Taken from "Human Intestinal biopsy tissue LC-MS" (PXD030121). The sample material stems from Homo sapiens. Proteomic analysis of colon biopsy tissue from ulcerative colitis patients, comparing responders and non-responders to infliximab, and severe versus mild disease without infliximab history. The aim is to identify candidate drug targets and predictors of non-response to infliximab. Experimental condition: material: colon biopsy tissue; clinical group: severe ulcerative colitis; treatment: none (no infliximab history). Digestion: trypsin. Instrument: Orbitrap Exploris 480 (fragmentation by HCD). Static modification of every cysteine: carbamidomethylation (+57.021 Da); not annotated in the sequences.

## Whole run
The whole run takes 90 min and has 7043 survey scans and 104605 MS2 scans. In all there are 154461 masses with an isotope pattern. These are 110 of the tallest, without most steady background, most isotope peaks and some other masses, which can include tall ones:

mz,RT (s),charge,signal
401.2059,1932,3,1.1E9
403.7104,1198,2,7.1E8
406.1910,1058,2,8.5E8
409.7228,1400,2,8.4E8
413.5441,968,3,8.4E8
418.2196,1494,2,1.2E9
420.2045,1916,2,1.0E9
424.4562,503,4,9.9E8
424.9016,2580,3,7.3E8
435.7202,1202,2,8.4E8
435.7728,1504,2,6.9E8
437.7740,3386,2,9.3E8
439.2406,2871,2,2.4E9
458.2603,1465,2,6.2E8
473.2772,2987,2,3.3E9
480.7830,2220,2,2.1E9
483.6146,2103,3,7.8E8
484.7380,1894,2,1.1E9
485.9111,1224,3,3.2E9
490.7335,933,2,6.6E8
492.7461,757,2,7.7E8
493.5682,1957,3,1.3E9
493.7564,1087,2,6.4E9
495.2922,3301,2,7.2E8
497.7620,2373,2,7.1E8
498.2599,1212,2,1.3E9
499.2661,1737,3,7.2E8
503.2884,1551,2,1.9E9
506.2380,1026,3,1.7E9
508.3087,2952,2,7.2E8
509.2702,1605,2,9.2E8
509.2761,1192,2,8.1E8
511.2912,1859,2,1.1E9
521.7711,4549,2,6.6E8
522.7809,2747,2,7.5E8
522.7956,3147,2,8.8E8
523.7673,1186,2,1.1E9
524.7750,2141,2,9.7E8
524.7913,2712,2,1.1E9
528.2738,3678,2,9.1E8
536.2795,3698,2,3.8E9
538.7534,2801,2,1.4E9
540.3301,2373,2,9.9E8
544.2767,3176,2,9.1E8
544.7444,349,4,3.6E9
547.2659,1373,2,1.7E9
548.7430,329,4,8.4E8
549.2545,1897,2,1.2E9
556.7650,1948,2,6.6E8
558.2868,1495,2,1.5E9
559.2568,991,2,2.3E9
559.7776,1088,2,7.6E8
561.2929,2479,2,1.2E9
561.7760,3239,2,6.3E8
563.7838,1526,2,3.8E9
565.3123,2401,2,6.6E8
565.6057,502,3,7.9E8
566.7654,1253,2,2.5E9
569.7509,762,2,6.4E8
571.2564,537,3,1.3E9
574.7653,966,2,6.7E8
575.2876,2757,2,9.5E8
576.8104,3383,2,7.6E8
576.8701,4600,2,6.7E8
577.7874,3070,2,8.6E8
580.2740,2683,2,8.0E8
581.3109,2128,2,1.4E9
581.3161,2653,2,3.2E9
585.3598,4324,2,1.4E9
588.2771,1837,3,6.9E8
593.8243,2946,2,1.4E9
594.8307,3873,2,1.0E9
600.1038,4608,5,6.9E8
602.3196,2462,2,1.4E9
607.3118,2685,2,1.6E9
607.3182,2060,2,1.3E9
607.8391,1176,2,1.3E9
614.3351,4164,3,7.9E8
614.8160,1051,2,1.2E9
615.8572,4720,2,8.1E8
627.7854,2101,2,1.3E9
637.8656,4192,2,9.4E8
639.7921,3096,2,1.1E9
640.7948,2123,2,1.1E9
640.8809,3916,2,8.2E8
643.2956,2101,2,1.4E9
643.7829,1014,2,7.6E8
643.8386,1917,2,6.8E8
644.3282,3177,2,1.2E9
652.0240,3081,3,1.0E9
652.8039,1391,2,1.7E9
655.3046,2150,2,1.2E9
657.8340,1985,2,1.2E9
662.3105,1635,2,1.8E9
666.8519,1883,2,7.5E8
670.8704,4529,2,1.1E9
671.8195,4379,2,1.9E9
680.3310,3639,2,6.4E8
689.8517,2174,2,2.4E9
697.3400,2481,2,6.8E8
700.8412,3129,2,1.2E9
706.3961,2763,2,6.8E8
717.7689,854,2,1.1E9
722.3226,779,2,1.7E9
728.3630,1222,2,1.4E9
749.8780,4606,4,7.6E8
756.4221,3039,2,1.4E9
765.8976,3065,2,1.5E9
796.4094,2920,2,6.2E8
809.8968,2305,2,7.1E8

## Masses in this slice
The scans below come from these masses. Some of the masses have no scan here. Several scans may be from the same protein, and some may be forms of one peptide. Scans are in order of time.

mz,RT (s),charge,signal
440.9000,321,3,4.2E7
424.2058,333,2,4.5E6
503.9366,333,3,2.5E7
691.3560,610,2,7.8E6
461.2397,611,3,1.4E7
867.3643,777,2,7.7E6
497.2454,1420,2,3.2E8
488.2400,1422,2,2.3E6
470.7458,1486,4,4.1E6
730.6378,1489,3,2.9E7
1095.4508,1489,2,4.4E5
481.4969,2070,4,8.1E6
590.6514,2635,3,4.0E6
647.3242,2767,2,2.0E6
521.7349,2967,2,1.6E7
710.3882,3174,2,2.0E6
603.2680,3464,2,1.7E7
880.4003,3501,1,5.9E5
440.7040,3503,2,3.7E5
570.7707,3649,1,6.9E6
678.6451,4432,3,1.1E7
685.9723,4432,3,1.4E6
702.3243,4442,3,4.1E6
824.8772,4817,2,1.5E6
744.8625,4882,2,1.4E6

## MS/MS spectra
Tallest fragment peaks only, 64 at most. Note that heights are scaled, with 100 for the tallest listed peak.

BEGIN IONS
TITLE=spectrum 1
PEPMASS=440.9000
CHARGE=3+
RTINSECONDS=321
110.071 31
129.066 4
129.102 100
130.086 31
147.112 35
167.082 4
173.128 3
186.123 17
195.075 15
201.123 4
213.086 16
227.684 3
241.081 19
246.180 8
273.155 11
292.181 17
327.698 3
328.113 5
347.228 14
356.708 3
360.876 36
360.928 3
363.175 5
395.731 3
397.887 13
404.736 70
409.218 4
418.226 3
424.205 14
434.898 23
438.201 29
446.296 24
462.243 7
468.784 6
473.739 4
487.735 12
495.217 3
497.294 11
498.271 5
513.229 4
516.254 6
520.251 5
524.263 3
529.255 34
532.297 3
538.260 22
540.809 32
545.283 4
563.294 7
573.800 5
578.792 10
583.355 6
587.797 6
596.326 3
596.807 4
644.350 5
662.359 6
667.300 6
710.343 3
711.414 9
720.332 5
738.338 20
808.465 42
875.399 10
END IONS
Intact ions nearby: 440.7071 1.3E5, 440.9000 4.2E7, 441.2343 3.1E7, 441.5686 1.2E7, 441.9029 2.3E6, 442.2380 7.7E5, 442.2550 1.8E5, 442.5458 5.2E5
Labelled peaks:
147.11	y1
246.18	y2
347.23	y3
446.30	y4
583.36	y5
292.18	y5++
327.70	y6++
711.41	y7
808.47	y8
404.74	y8++
468.78	y9++
497.29	y10++
540.81	y11++
360.88	y11+++
596.33	y12++
397.89	y12+++
241.08	b2
328.11	b3
513.23	b5
667.30	b7
738.34	b8
875.40	b9
438.20	b9++
487.74	b10++
538.26	b11++
587.80	b12++
129.10	y1-H2O
130.09	y1-NH3
395.73	y8-H2O++
532.30	y11-NH3++
495.22	b5-H2O
720.33	b8-H2O
529.26	b11-H2O++
578.79	b12-H2O++
213.09	a2
710.34	a8
434.90	prec-H2O+++
129.07	internal GA
173.13	internal VT-CO
186.12	internal GK
201.12	internal VT
273.16	internal SGK
363.18	internal PGAH
409.22	internal AHVT
462.24	internal PGAHV
563.29	internal PGAHVT
110.07	imm(H)
Candidate: EE[Dehydrated]SGKPGAHVTVK (0.75); alternatively E[Dehydrated]ESGKPGAHVTVK (0.10); alternatively none of these (0.15)
The doubt is over which residue is modified.
From: Heterogeneous nuclear ribonucleoproteins A2/B1 (HNRNPA2B1, P22626)

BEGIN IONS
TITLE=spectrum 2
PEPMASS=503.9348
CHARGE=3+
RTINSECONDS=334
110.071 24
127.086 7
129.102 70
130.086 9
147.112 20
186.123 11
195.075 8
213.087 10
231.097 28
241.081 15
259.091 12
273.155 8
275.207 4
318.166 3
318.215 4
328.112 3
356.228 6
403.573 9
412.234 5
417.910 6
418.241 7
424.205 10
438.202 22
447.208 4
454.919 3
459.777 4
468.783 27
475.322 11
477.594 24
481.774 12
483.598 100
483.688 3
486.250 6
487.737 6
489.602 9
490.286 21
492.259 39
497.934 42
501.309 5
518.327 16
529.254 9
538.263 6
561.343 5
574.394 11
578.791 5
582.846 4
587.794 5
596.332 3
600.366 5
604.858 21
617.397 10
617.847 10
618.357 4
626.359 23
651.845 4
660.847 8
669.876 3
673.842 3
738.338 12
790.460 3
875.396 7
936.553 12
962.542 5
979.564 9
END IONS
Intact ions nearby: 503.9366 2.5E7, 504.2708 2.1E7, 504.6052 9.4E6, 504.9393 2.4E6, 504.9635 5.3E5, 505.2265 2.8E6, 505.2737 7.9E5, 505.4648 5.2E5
Labelled peaks:
147.11	y1
318.22	y2
518.33	y4
617.40	y5
979.56	y9
490.29	y9++
582.85	y11++
626.36	y12++
417.91	y12+++
259.09	b2
447.21	b9++
129.10	y1-H2O
130.09	y1-NH3
600.37	y5-NH3
962.54	y9-NH3
481.77	y9-NH3++
617.85	y12-NH3++
241.08	b2-H2O
328.11	b3-H2O
738.34	b8-H2O
875.40	b9-H2O
438.20	b9-H2O++
487.74	b10-H2O++
538.26	b11-H2O++
587.79	b12-H2O++
673.84	b13-NH3++
231.10	a2
497.93	prec-H2O+++
186.12	internal GK
273.16	internal SGK
110.07	imm(H)
418.24	y12+++ 13C
Candidate: EESGKPGAHVTVK[Carbamyl]K (0.80); alternatively none of these (0.20)
From: Heterogeneous nuclear ribonucleoproteins A2/B1 (HNRNPA2B1, P22626), if the peptide is right

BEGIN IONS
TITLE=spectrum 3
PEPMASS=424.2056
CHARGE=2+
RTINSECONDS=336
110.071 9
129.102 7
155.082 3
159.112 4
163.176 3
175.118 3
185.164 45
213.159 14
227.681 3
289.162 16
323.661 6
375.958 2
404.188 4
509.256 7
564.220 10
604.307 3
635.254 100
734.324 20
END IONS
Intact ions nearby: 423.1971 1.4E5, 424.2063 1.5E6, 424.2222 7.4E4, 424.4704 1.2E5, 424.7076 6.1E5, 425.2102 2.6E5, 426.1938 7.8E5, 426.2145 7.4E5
Labelled peaks:
175.12	y1
289.16	y2
404.19	y3
564.22	y4
635.25	y5
734.32	y6
213.16	b2
185.16	a2
Candidate: IVACDNR (0.99)
From: Non-secretory ribonuclease (RNASE2, P10153)

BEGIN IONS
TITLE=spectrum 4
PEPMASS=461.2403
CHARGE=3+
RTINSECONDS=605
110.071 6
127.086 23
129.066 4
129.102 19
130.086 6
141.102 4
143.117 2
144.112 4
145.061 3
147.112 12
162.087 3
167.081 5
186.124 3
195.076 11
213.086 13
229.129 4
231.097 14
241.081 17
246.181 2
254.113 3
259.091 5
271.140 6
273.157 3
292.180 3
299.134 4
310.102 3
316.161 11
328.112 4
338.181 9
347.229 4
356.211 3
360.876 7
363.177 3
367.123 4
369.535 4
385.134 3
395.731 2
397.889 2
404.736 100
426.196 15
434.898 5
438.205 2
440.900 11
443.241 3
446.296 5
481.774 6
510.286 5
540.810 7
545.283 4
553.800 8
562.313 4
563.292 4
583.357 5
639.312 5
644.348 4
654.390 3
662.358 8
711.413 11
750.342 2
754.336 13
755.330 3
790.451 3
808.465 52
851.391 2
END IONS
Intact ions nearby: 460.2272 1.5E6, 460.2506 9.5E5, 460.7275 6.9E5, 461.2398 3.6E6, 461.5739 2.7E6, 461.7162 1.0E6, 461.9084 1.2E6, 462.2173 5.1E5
Labelled peaks:
147.11	y1
246.18	y2
347.23	y3
446.30	y4
583.36	y5
292.18	y5++
654.39	y6
711.41	y7
356.21	y7++
808.47	y8
404.74	y8++
562.31	y11++
259.09	b2
129.10	y1-H2O
130.09	y1-NH3
790.45	y8-H2O
395.73	y8-H2O++
481.77	y9-NH3++
510.29	y10-NH3++
553.80	y11-NH3++
241.08	b2-H2O
328.11	b3-H2O
385.13	b4-H2O
231.10	a2
129.07	internal GA
145.06	internal SG
229.13	internal GK[Carbamyl]
316.16	internal SGK[Carbamyl]
338.18	internal HVT
363.18	internal PGAH
563.29	internal PGAHVT
110.07	imm(H)
Candidate: EESGK[Carbamyl]PGAHVTVK (0.90)
From: Heterogeneous nuclear ribonucleoproteins A2/B1 (HNRNPA2B1, P22626)

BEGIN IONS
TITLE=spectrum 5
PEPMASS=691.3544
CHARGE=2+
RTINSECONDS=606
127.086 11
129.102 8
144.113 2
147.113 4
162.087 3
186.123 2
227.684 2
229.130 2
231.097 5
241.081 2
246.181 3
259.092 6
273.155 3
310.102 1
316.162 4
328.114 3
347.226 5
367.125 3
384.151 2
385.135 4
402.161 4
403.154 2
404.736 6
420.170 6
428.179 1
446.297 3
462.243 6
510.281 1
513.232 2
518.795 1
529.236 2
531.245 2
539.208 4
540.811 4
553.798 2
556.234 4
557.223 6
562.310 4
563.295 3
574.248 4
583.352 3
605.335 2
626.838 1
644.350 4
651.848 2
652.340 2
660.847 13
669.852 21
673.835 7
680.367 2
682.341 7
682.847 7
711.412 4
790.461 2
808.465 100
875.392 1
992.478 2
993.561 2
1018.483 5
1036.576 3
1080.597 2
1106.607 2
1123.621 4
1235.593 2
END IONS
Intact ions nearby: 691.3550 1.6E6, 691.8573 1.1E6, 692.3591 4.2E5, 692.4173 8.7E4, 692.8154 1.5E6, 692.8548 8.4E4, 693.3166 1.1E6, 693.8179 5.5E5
The same neutral mass as scan 4, at another charge and at about the same time. The peaks in common include scan 4's y2, y3, y4, y5, y7, y8, y8++ and y11++.
Labelled peaks:
147.11	y1
246.18	y2
347.23	y3
446.30	y4
583.35	y5
711.41	y7
808.47	y8
404.74	y8++
1036.58	y10
518.80	y10++
1123.62	y11
562.31	y11++
626.84	y12++
259.09	b2
574.25	b5
1235.59	b12
129.10	y1-H2O
790.46	y8-H2O
510.28	y10-NH3++
1106.61	y11-NH3
553.80	y11-NH3++
241.08	b2-H2O
328.11	b3-H2O
385.14	b4-H2O
556.23	b5-H2O
557.22	b5-NH3
231.10	a2
682.34	prec-H2O++
682.85	prec-NH3++
229.13	internal GK[Carbamyl]
316.16	internal SGK[Carbamyl]
462.24	internal PGAHV
563.30	internal PGAHVT
Candidate: EESGK[Carbamyl]PGAHVTVK (0.90)
From: Heterogeneous nuclear ribonucleoproteins A2/B1 (HNRNPA2B1, P22626)

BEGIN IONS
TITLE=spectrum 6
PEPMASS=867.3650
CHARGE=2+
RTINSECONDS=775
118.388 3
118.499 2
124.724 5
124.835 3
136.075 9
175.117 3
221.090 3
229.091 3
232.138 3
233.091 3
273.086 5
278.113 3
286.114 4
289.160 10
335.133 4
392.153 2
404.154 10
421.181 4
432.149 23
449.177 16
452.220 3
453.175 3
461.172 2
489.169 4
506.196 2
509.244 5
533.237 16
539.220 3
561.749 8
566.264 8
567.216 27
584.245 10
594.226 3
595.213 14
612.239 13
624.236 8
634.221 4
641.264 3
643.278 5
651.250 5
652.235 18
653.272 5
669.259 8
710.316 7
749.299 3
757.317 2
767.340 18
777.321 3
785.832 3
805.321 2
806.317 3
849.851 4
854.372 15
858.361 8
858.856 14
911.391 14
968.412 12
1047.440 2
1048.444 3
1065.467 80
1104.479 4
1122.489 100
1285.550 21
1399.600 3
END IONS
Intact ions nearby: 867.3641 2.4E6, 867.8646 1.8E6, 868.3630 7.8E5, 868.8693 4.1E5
Labelled peaks:
175.12	y1
232.14	y2
289.16	y3
452.22	y4
509.24	y5
566.26	y6
710.32	y8
767.34	y9
854.37	y10
911.39	y11
968.41	y12
1065.47	y13
533.24	y13++
1122.49	y14
561.75	y14++
1285.55	y15
643.28	y15++
1399.60	y16
757.32	y18++
785.83	y19++
221.09	b2
278.11	b3
335.13	b4
449.18	b5
612.24	b6
669.26	b7
1048.44	y13-NH3
1104.48	y14-H2O
777.32	y19-NH3++
432.15	b5-NH3
594.23	b6-H2O
595.21	b6-NH3
651.25	b7-H2O
652.24	b7-NH3
805.32	b9-H2O
421.18	a5
584.25	a6
641.26	a7
858.36	prec-H2O++
858.86	prec-NH3++
229.09	internal GGN
286.11	internal GGGN
392.15	internal GGNY
136.08	imm(Y)
Candidate: YGGGNYGPGGSGGSGGYGGR (0.99)
From: Heterogeneous nuclear ribonucleoproteins A2/B1 (HNRNPA2B1, P22626)

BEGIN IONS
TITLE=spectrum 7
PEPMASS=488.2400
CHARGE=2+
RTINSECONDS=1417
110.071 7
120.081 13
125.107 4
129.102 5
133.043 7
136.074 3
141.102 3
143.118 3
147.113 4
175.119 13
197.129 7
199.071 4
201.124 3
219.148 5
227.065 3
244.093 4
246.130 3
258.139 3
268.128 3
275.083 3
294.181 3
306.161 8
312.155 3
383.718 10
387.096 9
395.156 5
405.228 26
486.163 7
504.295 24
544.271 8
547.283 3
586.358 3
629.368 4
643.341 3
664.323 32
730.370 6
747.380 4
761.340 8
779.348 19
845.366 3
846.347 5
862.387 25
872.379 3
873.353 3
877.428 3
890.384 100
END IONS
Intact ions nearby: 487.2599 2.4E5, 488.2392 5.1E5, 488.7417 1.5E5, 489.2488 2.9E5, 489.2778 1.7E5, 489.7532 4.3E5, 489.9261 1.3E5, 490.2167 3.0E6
Labelled peaks:
175.12	y1
306.16	y2
405.23	y3
504.30	y4
664.32	y5
779.35	y6
862.39	y7
197.13	b2
312.16	b3
761.34	y6-H2O
845.37	y7-NH3
133.04	imm(C(cam))
Candidate: LT[Dehydrated]DCVVMR (0.85); alternatively none of these (0.15)
From: Heterogeneous nuclear ribonucleoproteins A2/B1 (HNRNPA2B1, P22626) (or a close relative)

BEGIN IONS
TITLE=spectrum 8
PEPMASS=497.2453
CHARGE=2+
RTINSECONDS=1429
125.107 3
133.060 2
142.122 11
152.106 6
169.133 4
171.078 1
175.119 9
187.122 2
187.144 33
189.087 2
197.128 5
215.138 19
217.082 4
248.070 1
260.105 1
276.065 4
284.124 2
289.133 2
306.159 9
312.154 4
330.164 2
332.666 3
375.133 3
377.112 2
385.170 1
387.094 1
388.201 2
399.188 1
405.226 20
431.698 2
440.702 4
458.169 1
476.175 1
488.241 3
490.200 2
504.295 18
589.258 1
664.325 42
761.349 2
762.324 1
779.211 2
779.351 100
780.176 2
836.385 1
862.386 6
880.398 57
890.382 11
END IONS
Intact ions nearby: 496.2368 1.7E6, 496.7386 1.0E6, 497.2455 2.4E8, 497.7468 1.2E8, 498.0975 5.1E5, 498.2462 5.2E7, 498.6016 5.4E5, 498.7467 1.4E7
Compared with scan 7, the neutral mass is about 18.01 Da heavier. The peaks in common include scan 7's y1, y2, y3, y4, y5 and y6. Moved by the same mass: that scan's b2 to 215.14, b3 to 330.16, y7 to 880.40.
Labelled peaks:
175.12	y1
306.16	y2
405.23	y3
504.30	y4
664.33	y5
332.67	y5++
779.35	y6
880.40	y7
440.70	y7++
215.14	b2
330.16	b3
490.20	b4
589.26	b5
289.13	y2-NH3
388.20	y3-NH3
762.32	y6-NH3
862.39	y7-H2O
431.70	y7-H2O++
197.13	b2-H2O
312.15	b3-H2O
187.14	a2
488.24	prec-H2O++
189.09	internal TD-CO
217.08	internal TD
248.07	internal DC-CO
260.11	internal CV
276.07	internal DC
375.13	internal DCV
377.11	internal TDC
Candidate: LTDCVVMR (0.99)
From: Heterogeneous nuclear ribonucleoproteins A2/B1 (HNRNPA2B1, P22626) (or a close relative)

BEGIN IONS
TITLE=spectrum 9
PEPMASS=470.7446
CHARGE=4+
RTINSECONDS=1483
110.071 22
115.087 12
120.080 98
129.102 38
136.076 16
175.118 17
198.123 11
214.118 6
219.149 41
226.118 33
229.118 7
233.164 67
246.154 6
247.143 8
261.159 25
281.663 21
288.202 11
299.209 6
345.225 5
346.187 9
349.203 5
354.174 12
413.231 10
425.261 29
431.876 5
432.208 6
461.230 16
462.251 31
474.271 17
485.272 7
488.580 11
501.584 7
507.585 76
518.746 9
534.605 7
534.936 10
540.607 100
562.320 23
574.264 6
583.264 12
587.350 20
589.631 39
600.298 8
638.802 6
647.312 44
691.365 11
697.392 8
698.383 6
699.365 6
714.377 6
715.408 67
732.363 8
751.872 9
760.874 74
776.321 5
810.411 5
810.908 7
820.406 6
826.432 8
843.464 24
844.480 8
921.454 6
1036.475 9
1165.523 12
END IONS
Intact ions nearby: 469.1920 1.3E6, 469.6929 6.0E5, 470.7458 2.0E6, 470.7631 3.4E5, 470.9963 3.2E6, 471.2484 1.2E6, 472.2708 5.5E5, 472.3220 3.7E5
Labelled peaks:
175.12	y1
288.20	y2
425.26	y3
562.32	y4
281.66	y4++
691.37	y5
346.19	y5++
820.41	y6
921.45	y7
461.23	y7++
1036.48	y8
518.75	y8++
1165.52	y9
583.26	y9++
647.31	y10++
431.88	y10+++
732.36	y12++
488.58	y12+++
760.87	y13++
507.59	y13+++
810.41	y14++
540.61	y14+++
589.63	y15+++
261.16	b2
474.27	b5
587.35	b6
574.26	y9-H2O++
638.80	y10-NH3++
751.87	y13-H2O++
233.16	a2
214.12	internal VGG
219.15	internal FV-CO
247.14	internal FV
299.21	internal GIK
110.07	imm(H)
120.08	imm(F)
432.21	y10+++ 13C
810.91	y14++ 13C
Candidate: IFVGGIKEDTEEHHLR (0.50); alternatively LFVGGIKEDTEEHHLR (0.50)
The I/L forms fit the peaks equally well.
From: Heterogeneous nuclear ribonucleoproteins A2/B1 (HNRNPA2B1, P22626) (or a close relative)

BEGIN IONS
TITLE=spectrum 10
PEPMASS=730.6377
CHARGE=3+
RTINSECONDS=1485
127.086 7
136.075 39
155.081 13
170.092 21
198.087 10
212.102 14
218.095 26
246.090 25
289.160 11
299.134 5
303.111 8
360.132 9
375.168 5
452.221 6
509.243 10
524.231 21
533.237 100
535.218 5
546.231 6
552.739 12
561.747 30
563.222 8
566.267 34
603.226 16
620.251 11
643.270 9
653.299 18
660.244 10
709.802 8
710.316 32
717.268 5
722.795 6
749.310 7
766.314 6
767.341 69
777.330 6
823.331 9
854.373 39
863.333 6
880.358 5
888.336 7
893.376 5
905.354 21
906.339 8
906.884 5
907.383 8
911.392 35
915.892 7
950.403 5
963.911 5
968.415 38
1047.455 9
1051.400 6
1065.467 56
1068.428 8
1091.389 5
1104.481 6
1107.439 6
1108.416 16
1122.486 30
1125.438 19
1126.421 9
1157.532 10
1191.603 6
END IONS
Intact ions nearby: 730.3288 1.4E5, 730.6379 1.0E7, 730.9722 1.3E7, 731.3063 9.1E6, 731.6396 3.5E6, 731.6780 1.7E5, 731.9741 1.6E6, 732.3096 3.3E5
Against scan 6, the neutral mass is about 456.18 Da heavier. Recurring here: that scan's y9, y10, y11, y12, y13, y13++, y14 and y14++. Shifted by that mass: scan 6's b5 to 905.35 (b10 here), b7 to 1125.44 (b12 here).
Labelled peaks:
289.16	y3
452.22	y4
509.24	y5
566.27	y6
653.30	y7
710.32	y8
767.34	y9
854.37	y10
911.39	y11
968.42	y12
1065.47	y13
533.24	y13++
1122.49	y14
561.75	y14++
915.89	y21++
246.09	b2
303.11	b3
360.13	b4
620.25	b6
905.35	b10
1125.44	b12
375.17	y9-H2O++
893.38	y11-H2O
950.40	y12-H2O
1047.46	y13-H2O
524.23	y13-H2O++
1104.48	y14-H2O
552.74	y14-H2O++
906.88	y21-H2O++
907.38	y21-NH3++
963.91	y23-H2O++
603.23	b6-NH3
660.24	b7-NH3
717.27	b8-NH3
888.34	b10-NH3
1051.40	b11-NH3
1108.42	b12-NH3
218.10	a2
127.09	internal GP-CO
155.08	internal GP
212.10	internal GGP
299.13	internal PGGS
546.23	internal PYGGGN
136.08	imm(Y)
Candidate: NMGGPYGGGNYGPGGSGGSGGYGGR (0.99)
From: Heterogeneous nuclear ribonucleoproteins A2/B1 (HNRNPA2B1, P22626)

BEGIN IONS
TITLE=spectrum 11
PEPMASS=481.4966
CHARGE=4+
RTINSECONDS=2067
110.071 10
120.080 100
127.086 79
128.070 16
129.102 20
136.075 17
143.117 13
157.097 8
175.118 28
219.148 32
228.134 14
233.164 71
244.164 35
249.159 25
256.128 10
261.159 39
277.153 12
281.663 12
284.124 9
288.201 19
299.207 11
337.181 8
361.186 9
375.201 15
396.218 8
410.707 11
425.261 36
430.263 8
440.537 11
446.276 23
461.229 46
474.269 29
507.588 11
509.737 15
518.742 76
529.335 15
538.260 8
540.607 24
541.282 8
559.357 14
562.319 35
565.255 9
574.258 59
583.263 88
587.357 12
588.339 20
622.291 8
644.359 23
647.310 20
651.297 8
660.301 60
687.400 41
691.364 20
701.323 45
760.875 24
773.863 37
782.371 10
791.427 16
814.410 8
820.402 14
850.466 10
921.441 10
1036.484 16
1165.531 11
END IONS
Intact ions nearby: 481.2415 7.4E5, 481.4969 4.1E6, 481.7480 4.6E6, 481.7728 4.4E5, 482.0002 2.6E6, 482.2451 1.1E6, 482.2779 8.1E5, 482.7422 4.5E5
Labelled peaks:
175.12	y1
288.20	y2
425.26	y3
562.32	y4
281.66	y4++
691.36	y5
820.40	y6
410.71	y6++
921.44	y7
461.23	y7++
1036.48	y8
518.74	y8++
1165.53	y9
583.26	y9++
782.37	y13++
261.16	b2
474.27	b5
587.36	b6
337.18	y5-H2O++
509.74	y8-H2O++
574.26	y9-H2O++
660.30	y10-NH3++
773.86	y13-NH3++
233.16	a2
446.28	a5
559.36	a6
129.10	internal VG-CO
157.10	internal VG
228.13	internal GGI
361.19	internal FVGG
110.07	imm(H)
120.08	imm(F)
Candidate: IFVGGIK[Carbamyl]EDTEEHHLR (0.30); alternatively LFVGGIK[Carbamyl]EDTEEHHLR (0.30); alternatively [Carbamyl]-IFVGGIKEDTEEHHLR (0.10); alternatively none of these (0.30)
From: Heterogeneous nuclear ribonucleoproteins A2/B1 (HNRNPA2B1, P22626) (or a close relative), if the peptide is right

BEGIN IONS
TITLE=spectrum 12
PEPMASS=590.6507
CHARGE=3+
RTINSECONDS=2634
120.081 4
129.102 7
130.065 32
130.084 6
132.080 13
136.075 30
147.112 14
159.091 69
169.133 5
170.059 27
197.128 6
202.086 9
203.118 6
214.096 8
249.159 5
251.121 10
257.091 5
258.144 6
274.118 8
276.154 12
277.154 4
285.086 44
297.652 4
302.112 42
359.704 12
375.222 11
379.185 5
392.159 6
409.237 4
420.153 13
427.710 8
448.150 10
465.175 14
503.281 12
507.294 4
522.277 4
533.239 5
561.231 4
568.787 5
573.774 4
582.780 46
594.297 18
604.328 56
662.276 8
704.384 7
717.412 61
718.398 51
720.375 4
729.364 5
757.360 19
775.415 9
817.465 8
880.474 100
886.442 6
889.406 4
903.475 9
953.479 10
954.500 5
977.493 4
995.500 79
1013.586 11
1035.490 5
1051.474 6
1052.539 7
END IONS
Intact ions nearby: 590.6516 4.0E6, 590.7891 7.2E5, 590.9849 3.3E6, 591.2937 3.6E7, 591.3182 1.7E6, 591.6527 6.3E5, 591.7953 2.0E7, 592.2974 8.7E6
Labelled peaks:
522.28	y4
718.40	y6
359.70	y6++
817.47	y7
409.24	y7++
1013.59	y9
507.29	y9++
594.30	b5
297.65	b5++
757.36	b6
379.19	b6++
427.71	b7++
953.48	b8
1052.54	b9
729.36	a6
136.08	imm(Y)
Candidate: RDPPQYPVVPVHLD[Dehydrated]R (0.35); alternatively none of these (0.65)
From: Non-secretory ribonuclease (RNASE2, P10153), if the peptide is right

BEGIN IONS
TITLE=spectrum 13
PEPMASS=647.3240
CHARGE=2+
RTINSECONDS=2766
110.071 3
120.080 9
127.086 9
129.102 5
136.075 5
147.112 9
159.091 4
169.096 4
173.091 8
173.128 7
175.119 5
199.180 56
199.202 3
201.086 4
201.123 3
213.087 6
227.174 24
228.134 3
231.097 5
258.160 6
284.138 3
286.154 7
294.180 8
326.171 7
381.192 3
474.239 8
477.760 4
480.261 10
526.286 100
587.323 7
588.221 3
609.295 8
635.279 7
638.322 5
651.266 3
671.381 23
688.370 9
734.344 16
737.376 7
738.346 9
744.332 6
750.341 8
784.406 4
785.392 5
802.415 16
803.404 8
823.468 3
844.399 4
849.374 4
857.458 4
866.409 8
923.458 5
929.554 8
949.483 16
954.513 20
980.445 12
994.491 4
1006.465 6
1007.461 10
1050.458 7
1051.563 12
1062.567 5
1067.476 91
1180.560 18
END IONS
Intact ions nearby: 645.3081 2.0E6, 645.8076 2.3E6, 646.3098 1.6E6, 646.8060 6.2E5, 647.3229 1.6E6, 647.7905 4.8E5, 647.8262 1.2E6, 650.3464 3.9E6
Labelled peaks:
147.11	y1
294.18	y2
480.26	y3
609.30	y4
738.35	y5
866.41	y6
980.45	y7
1067.48	y8
1180.56	y9
227.17	b2
129.10	y1-H2O
849.37	y6-NH3
1050.46	y8-NH3
199.18	a2
638.32	prec-H2O++
120.08	imm(F)
159.09	imm(W)
Candidate: ILSNQEEWFK (0.99)
From: GRB2-related adapter protein 2 (GRAP2, O75791)

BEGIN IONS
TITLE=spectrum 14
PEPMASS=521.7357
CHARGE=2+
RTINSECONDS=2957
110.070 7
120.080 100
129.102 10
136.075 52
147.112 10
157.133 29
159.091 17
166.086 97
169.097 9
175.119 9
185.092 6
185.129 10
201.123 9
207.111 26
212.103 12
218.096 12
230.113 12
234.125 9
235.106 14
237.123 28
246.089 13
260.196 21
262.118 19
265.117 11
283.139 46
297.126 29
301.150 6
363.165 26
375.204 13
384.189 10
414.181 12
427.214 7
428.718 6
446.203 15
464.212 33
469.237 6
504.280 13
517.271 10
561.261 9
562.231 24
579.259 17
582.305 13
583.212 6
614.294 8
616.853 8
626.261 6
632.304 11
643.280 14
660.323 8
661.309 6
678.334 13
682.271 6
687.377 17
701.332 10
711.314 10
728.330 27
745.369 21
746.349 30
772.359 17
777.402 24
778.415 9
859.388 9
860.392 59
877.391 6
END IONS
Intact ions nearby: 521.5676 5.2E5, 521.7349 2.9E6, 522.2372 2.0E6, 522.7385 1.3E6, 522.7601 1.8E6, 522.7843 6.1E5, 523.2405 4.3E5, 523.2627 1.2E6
Labelled peaks:
166.09	y1
297.13	y2
579.26	y5
235.11	b2
363.17	b3
464.21	b4
561.26	b5
632.30	b6
746.35	b7
877.39	b8
562.23	y5-NH3
446.20	b4-H2O
614.29	b6-H2O
728.33	b7-H2O
859.39	b8-H2O
207.11	a2
169.10	internal PA
212.10	internal QT-H2O
218.10	internal NM-CO
230.11	internal QT
246.09	internal NM
283.14	internal PAN
301.15	internal AQT
384.19	internal TPAN
414.18	internal PANM
120.08	imm(F)
136.08	imm(Y)
Candidate: YAQTPANMF (0.99)
From: Non-secretory ribonuclease (RNASE2, P10153)

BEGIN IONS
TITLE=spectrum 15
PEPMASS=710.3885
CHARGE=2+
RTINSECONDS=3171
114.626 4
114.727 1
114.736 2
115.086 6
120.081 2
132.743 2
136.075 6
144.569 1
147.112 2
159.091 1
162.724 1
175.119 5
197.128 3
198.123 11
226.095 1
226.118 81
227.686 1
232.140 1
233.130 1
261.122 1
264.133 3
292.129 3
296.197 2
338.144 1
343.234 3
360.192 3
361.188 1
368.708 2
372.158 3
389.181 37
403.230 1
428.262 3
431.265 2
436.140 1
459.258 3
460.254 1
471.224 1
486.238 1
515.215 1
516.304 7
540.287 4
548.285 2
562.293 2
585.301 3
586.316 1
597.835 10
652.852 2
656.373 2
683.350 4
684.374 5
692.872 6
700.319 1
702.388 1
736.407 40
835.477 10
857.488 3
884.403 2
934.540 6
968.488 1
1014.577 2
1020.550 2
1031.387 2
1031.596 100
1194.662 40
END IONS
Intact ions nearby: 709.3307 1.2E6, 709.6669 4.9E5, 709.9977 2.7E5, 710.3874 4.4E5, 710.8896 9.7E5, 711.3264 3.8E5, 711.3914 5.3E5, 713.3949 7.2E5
Labelled peaks:
175.12	y1
403.23	y3
540.29	y4
736.41	y6
368.71	y6++
835.48	y7
934.54	y8
1031.60	y9
516.30	y9++
1194.66	y10
597.84	y10++
226.12	b2
389.18	b3
486.24	b4
585.30	b5
684.37	b6
360.19	y6-NH3++
459.26	y8-NH3++
1014.58	y9-NH3
652.85	y11-H2O++
372.16	b3-NH3
198.12	a2
361.19	a3
656.37	a6
197.13	internal PV
233.13	internal YP-CO
261.12	internal YP
264.13	internal QY-CO
292.13	internal QY
296.20	internal PVV
562.29	internal PVHLD
136.08	imm(Y)
Candidate: PQYPVVPVHLDR (0.99)
From: Non-secretory ribonuclease (RNASE2, P10153)

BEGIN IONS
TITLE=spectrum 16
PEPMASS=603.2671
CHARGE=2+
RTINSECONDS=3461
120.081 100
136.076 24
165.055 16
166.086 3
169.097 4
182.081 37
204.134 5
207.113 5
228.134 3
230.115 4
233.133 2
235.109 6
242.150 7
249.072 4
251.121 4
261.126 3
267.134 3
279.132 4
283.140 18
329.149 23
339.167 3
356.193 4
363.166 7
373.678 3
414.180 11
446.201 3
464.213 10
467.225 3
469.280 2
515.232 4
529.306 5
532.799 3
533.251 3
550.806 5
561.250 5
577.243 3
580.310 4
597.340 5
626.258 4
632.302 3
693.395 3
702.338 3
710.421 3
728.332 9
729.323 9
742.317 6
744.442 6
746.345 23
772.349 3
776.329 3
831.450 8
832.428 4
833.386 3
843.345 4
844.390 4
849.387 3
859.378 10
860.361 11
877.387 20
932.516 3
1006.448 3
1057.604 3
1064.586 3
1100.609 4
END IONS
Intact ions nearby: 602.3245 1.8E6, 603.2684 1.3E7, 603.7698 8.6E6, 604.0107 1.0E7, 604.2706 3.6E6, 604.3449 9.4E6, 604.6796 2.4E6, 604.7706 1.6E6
Against scan 14, this peptide measures about 163.06 Da heavier. Recurring here: that scan's b2, b3, b4, b6, b7 and b8. Shifted by that mass: scan 14's y1 to 329.15 (y2 here), y5 to 742.32 (y6 here).
Labelled peaks:
182.08	y1
329.15	y2
742.32	y6
235.11	b2
363.17	b3
464.21	b4
632.30	b6
746.35	b7
877.39	b8
446.20	b4-H2O
728.33	b7-H2O
729.32	b7-NH3
859.38	b8-H2O
860.36	b8-NH3
1006.45	b9-H2O
207.11	a2
849.39	a8
169.10	internal PA
230.12	internal QT
283.14	internal PAN
414.18	internal PANM
561.25	internal PANMF
120.08	imm(F)
136.08	imm(Y)
Candidate: YAQTPANMFY (0.99)
From: Non-secretory ribonuclease (RNASE2, P10153)

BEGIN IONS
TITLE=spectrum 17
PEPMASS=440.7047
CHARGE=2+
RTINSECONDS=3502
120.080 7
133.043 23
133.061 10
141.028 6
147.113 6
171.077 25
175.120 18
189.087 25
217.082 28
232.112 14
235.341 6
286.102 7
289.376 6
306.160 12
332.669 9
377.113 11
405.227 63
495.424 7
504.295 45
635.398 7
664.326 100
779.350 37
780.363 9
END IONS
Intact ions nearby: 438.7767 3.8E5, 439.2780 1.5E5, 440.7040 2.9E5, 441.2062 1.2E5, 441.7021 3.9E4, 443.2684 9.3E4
Compared with scan 8, the neutral mass is about 113.08 Da lighter. The peaks in common include that scan's y1, y2, y3, y4, y5, y5++ and y6. Shifted by that mass: scan 8's b3 to 217.08 (b2 here), b4 to 377.11 (b3 here).
Labelled peaks:
175.12	y1
306.16	y2
405.23	y3
504.30	y4
664.33	y5
332.67	y5++
779.35	y6
217.08	b2
377.11	b3
189.09	a2
133.04	imm(C(cam))
Candidate: TDCVVMR (0.99)
From: Heterogeneous nuclear ribonucleoproteins A2/B1 (HNRNPA2B1, P22626) (or a close relative)

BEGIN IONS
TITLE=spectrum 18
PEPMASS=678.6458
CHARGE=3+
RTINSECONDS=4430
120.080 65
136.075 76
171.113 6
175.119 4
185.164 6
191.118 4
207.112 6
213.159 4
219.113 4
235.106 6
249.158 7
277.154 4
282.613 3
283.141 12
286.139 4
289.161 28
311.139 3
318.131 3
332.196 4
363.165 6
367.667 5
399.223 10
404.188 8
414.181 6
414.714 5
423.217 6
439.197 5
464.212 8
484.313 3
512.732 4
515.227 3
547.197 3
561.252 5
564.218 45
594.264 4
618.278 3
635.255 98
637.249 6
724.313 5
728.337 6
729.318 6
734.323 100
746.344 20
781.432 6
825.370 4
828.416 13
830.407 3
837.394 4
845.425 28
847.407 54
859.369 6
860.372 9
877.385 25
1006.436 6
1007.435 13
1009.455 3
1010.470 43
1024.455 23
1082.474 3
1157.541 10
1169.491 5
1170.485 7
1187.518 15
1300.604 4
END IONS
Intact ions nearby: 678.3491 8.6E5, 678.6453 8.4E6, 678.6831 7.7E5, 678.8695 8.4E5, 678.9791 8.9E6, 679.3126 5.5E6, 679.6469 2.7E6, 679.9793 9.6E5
Compared with scan 16, this peptide measures about 828.40 Da heavier. Shared peaks include that scan's b2, b3, b4, b7 and b8. Shifted by that mass: scan 16's y1 to 1010.47 (y8 here), y2 to 1157.54 (y9 here).
Labelled peaks:
175.12	y1
289.16	y2
404.19	y3
564.22	y4
282.61	y4++
635.26	y5
318.13	y5++
734.32	y6
367.67	y6++
847.41	y7
1010.47	y8
1157.54	y9
235.11	b2
363.17	b3
464.21	b4
746.34	b7
877.39	b8
1024.46	b9
1187.52	b10
1300.60	b11
547.20	y4-NH3
728.34	b7-H2O
729.32	b7-NH3
859.37	b8-H2O
1006.44	b9-H2O
1007.44	b9-NH3
1170.49	b10-NH3
207.11	a2
171.11	internal VA
185.16	internal IV-CO
213.16	internal IV
249.16	internal YI-CO
277.15	internal YI
283.14	internal PAN
311.14	internal FY
414.18	internal PANM
561.25	internal PANMF
724.31	internal PANMFY
120.08	imm(F)
136.08	imm(Y)
Candidate: YAQTPANMFYIVACDNR (0.99)
From: Non-secretory ribonuclease (RNASE2, P10153)

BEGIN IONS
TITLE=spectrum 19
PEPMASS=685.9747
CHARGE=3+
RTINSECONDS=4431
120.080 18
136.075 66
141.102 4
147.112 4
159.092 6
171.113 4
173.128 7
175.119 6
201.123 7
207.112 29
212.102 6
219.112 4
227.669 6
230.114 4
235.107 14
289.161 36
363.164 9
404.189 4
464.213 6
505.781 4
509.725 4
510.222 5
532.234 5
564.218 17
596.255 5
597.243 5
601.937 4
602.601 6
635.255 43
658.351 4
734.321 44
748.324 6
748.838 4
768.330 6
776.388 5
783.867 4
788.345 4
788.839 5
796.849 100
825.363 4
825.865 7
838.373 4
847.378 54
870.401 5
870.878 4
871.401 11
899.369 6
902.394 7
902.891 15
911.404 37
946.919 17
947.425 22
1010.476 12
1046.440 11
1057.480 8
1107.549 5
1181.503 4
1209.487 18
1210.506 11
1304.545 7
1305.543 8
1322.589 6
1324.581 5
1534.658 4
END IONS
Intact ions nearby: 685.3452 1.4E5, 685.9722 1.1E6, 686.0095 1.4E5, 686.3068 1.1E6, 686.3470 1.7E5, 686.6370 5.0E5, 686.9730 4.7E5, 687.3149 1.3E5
Labelled peaks: no ion series assigned
Candidate: no peptide assigned

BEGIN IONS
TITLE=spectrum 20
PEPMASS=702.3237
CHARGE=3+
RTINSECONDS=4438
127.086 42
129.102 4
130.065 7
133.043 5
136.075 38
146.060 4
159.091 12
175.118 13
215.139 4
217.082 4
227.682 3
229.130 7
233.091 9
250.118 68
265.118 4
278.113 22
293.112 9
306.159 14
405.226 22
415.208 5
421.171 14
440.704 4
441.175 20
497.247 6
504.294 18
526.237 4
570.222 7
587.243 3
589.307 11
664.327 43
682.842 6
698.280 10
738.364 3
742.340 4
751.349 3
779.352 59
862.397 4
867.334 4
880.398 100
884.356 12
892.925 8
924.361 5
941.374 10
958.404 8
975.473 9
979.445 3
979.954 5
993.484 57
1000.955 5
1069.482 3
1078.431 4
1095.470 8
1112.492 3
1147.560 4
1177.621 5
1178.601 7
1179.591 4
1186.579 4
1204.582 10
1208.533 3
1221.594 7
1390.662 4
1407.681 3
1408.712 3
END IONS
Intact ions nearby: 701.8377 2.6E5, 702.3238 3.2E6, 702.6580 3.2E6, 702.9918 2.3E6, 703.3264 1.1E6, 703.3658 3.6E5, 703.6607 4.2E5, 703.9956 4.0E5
Against scan 8, the neutral mass is about 1111.47 Da heavier. Shared peaks include scan 8's y1, y2, y3, y4, y5, y6, y7 and y7++.
Labelled peaks:
175.12	y1
306.16	y2
405.23	y3
504.29	y4
664.33	y5
779.35	y6
880.40	y7
440.70	y7++
993.48	y8
497.25	y8++
1221.59	y10
1407.68	y11
278.11	b2
441.18	b3
570.22	b4
698.28	b5
884.36	b6
941.37	b7
1112.49	b8
862.40	y7-H2O
975.47	y8-H2O
1147.56	y9-NH3
1204.58	y10-NH3
1390.66	y11-NH3
867.33	b6-NH3
924.36	b7-NH3
1208.53	b9-NH3
250.12	a2
215.14	internal LT
217.08	internal TD
229.13	internal GK[Carbamyl]
265.12	internal YE-CO
293.11	internal YE
415.21	internal WGK[Carbamyl]
421.17	internal YEQ
133.04	imm(C(cam))
136.08	imm(Y)
159.09	imm(W)
Candidate: NYYEQWGK[Carbamyl]LTDCVVMR (0.90)
From: Heterogeneous nuclear ribonucleoproteins A2/B1 (HNRNPA2B1, P22626)

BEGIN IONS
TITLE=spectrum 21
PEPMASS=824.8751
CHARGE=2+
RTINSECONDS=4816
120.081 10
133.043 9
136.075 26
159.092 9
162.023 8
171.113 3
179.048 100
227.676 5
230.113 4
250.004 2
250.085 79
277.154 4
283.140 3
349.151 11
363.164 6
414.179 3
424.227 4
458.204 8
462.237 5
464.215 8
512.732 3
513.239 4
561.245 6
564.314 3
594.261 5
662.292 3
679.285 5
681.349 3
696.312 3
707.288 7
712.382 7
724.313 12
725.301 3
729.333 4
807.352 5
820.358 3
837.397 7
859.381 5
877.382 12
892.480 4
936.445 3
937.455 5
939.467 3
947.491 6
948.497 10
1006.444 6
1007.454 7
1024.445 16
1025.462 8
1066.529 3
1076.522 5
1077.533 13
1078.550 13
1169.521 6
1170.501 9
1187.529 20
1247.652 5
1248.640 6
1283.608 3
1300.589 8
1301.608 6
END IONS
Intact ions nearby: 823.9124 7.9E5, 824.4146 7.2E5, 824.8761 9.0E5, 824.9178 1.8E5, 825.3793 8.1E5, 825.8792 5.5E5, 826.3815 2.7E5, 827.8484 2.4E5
Compared with scan 18, the neutral mass is about 385.18 Da lighter. Recurring here: scan 18's b3, b4, b8, b9, b10 and b11. Shifted by that mass: that scan's y6 to 349.15 (y3 here), y7 to 462.24 (y4 here).
Labelled peaks:
179.05	y1
250.09	y2
349.15	y3
462.24	y4
363.16	b3
464.22	b4
877.38	b8
1024.45	b9
1187.53	b10
1300.59	b11
729.33	b7-NH3
859.38	b8-H2O
1006.44	b9-H2O
1169.52	b10-H2O
1170.50	b10-NH3
171.11	internal VA
230.11	internal QT
277.15	internal YI
283.14	internal PAN
414.18	internal PANM
561.25	internal PANMF
724.31	internal PANMFY
120.08	imm(F)
133.04	imm(C(cam))
136.08	imm(Y)
1007.45	b9-H2O 13C
Candidate: YAQTPANMFYIVAC (0.99)
From: Non-secretory ribonuclease (RNASE2, P10153)

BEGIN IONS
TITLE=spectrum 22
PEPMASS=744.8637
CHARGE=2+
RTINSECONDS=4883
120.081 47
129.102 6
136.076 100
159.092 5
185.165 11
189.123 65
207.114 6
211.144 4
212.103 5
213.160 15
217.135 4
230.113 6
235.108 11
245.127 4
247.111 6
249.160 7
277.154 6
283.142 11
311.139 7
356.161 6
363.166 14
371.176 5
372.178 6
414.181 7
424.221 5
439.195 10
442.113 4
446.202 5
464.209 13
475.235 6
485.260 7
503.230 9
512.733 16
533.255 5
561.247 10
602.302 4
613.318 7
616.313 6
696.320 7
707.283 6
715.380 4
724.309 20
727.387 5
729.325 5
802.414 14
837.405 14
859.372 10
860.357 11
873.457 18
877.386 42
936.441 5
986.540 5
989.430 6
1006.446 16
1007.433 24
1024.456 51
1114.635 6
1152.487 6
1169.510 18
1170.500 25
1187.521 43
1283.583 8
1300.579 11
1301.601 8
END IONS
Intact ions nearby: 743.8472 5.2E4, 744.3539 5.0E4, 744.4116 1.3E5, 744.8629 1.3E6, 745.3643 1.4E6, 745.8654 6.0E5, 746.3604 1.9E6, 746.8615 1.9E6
Compared with scan 21, the neutral mass is about 160.02 Da lighter. Recurring here: scan 21's b3, b4, b8, b9 and b10. Moved by the same mass: scan 21's y3 to 189.12 (y2 here).
Labelled peaks:
189.12	y2
235.11	b2
363.17	b3
464.21	b4
877.39	b8
1024.46	b9
1187.52	b10
446.20	b4-H2O
729.33	b7-NH3
859.37	b8-H2O
860.36	b8-NH3
1006.45	b9-H2O
1007.43	b9-NH3
1169.51	b10-H2O
1170.50	b10-NH3
1283.58	b11-NH3
207.11	a2
185.17	internal IV-CO
212.10	internal QT-H2O
213.16	internal IV
230.11	internal QT
249.16	internal YI-CO
277.15	internal YI
283.14	internal PAN
311.14	internal FY
414.18	internal PANM
424.22	internal FYI
561.25	internal PANMF
724.31	internal PANMFY
120.08	imm(F)
136.08	imm(Y)
Candidate: YAQTPANMFYIVA (0.99)
From: Non-secretory ribonuclease (RNASE2, P10153)

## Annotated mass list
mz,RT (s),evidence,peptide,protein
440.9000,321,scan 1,EE[Dehydrated]SGKPGAHVTVK (site uncertain),HNRNPA2B1
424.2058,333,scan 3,IVACDNR,RNASE2
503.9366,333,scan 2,EESGKPGAHVTVK[Carbamyl]K (uncertain),"HNRNPA2B1, if the peptide is right"
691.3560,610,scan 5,EESGK[Carbamyl]PGAHVTVK,HNRNPA2B1
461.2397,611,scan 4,EESGK[Carbamyl]PGAHVTVK,HNRNPA2B1
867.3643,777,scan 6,YGGGNYGPGGSGGSGGYGGR,HNRNPA2B1
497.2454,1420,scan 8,LTDCVVMR,HNRNPA2B1 (or a close relative)
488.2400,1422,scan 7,LT[Dehydrated]DCVVMR,HNRNPA2B1 (or a close relative)
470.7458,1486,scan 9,IFVGGIKEDTEEHHLR (I or L uncertain),HNRNPA2B1 (or a close relative)
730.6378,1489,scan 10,NMGGPYGGGNYGPGGSGGSGGYGGR,HNRNPA2B1
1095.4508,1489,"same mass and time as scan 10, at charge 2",NMGGPYGGGNYGPGGSGGSGGYGGR,HNRNPA2B1
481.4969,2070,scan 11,IFVGGIK[Carbamyl]EDTEEHHLR (only a guess),"HNRNPA2B1 (or a close relative), if the peptide is right"
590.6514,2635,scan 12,RDPPQYPVVPVHLD[Dehydrated]R (only a guess),"RNASE2, if the peptide is right"
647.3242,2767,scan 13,ILSNQEEWFK,GRAP2
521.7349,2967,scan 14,YAQTPANMF,RNASE2
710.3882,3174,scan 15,PQYPVVPVHLDR,RNASE2
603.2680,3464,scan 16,YAQTPANMFY,RNASE2
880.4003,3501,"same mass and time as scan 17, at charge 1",TDCVVMR,HNRNPA2B1 (or a close relative)
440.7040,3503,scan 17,TDCVVMR,HNRNPA2B1 (or a close relative)
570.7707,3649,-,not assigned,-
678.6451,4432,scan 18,YAQTPANMFYIVACDNR,RNASE2
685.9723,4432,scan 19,not assigned,-
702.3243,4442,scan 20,NYYEQWGK[Carbamyl]LTDCVVMR,HNRNPA2B1
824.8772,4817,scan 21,YAQTPANMFYIVAC,RNASE2
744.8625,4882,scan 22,YAQTPANMFYIVA,RNASE2

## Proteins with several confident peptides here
- Scans 1, 4, 5, 6, 7, 8, 9, 10, 17 and 20: 7 peptides of Heterogeneous nuclear ribonucleoproteins A2/B1 (HNRNPA2B1, P22626). These scans cover residues 39-54, 100-112, 114-129 and 326-350 of its 353 residues. 3 of the peptides could also come from a close relative. Scans 2 and 11 may belong here too.
- Scans 3, 14, 15, 16, 18, 21 and 22: 7 peptides of Non-secretory ribonuclease (RNASE2, P10153). These scans cover residues 125-141 and 148-159 of its 161 residues. Scan 12 may belong here too.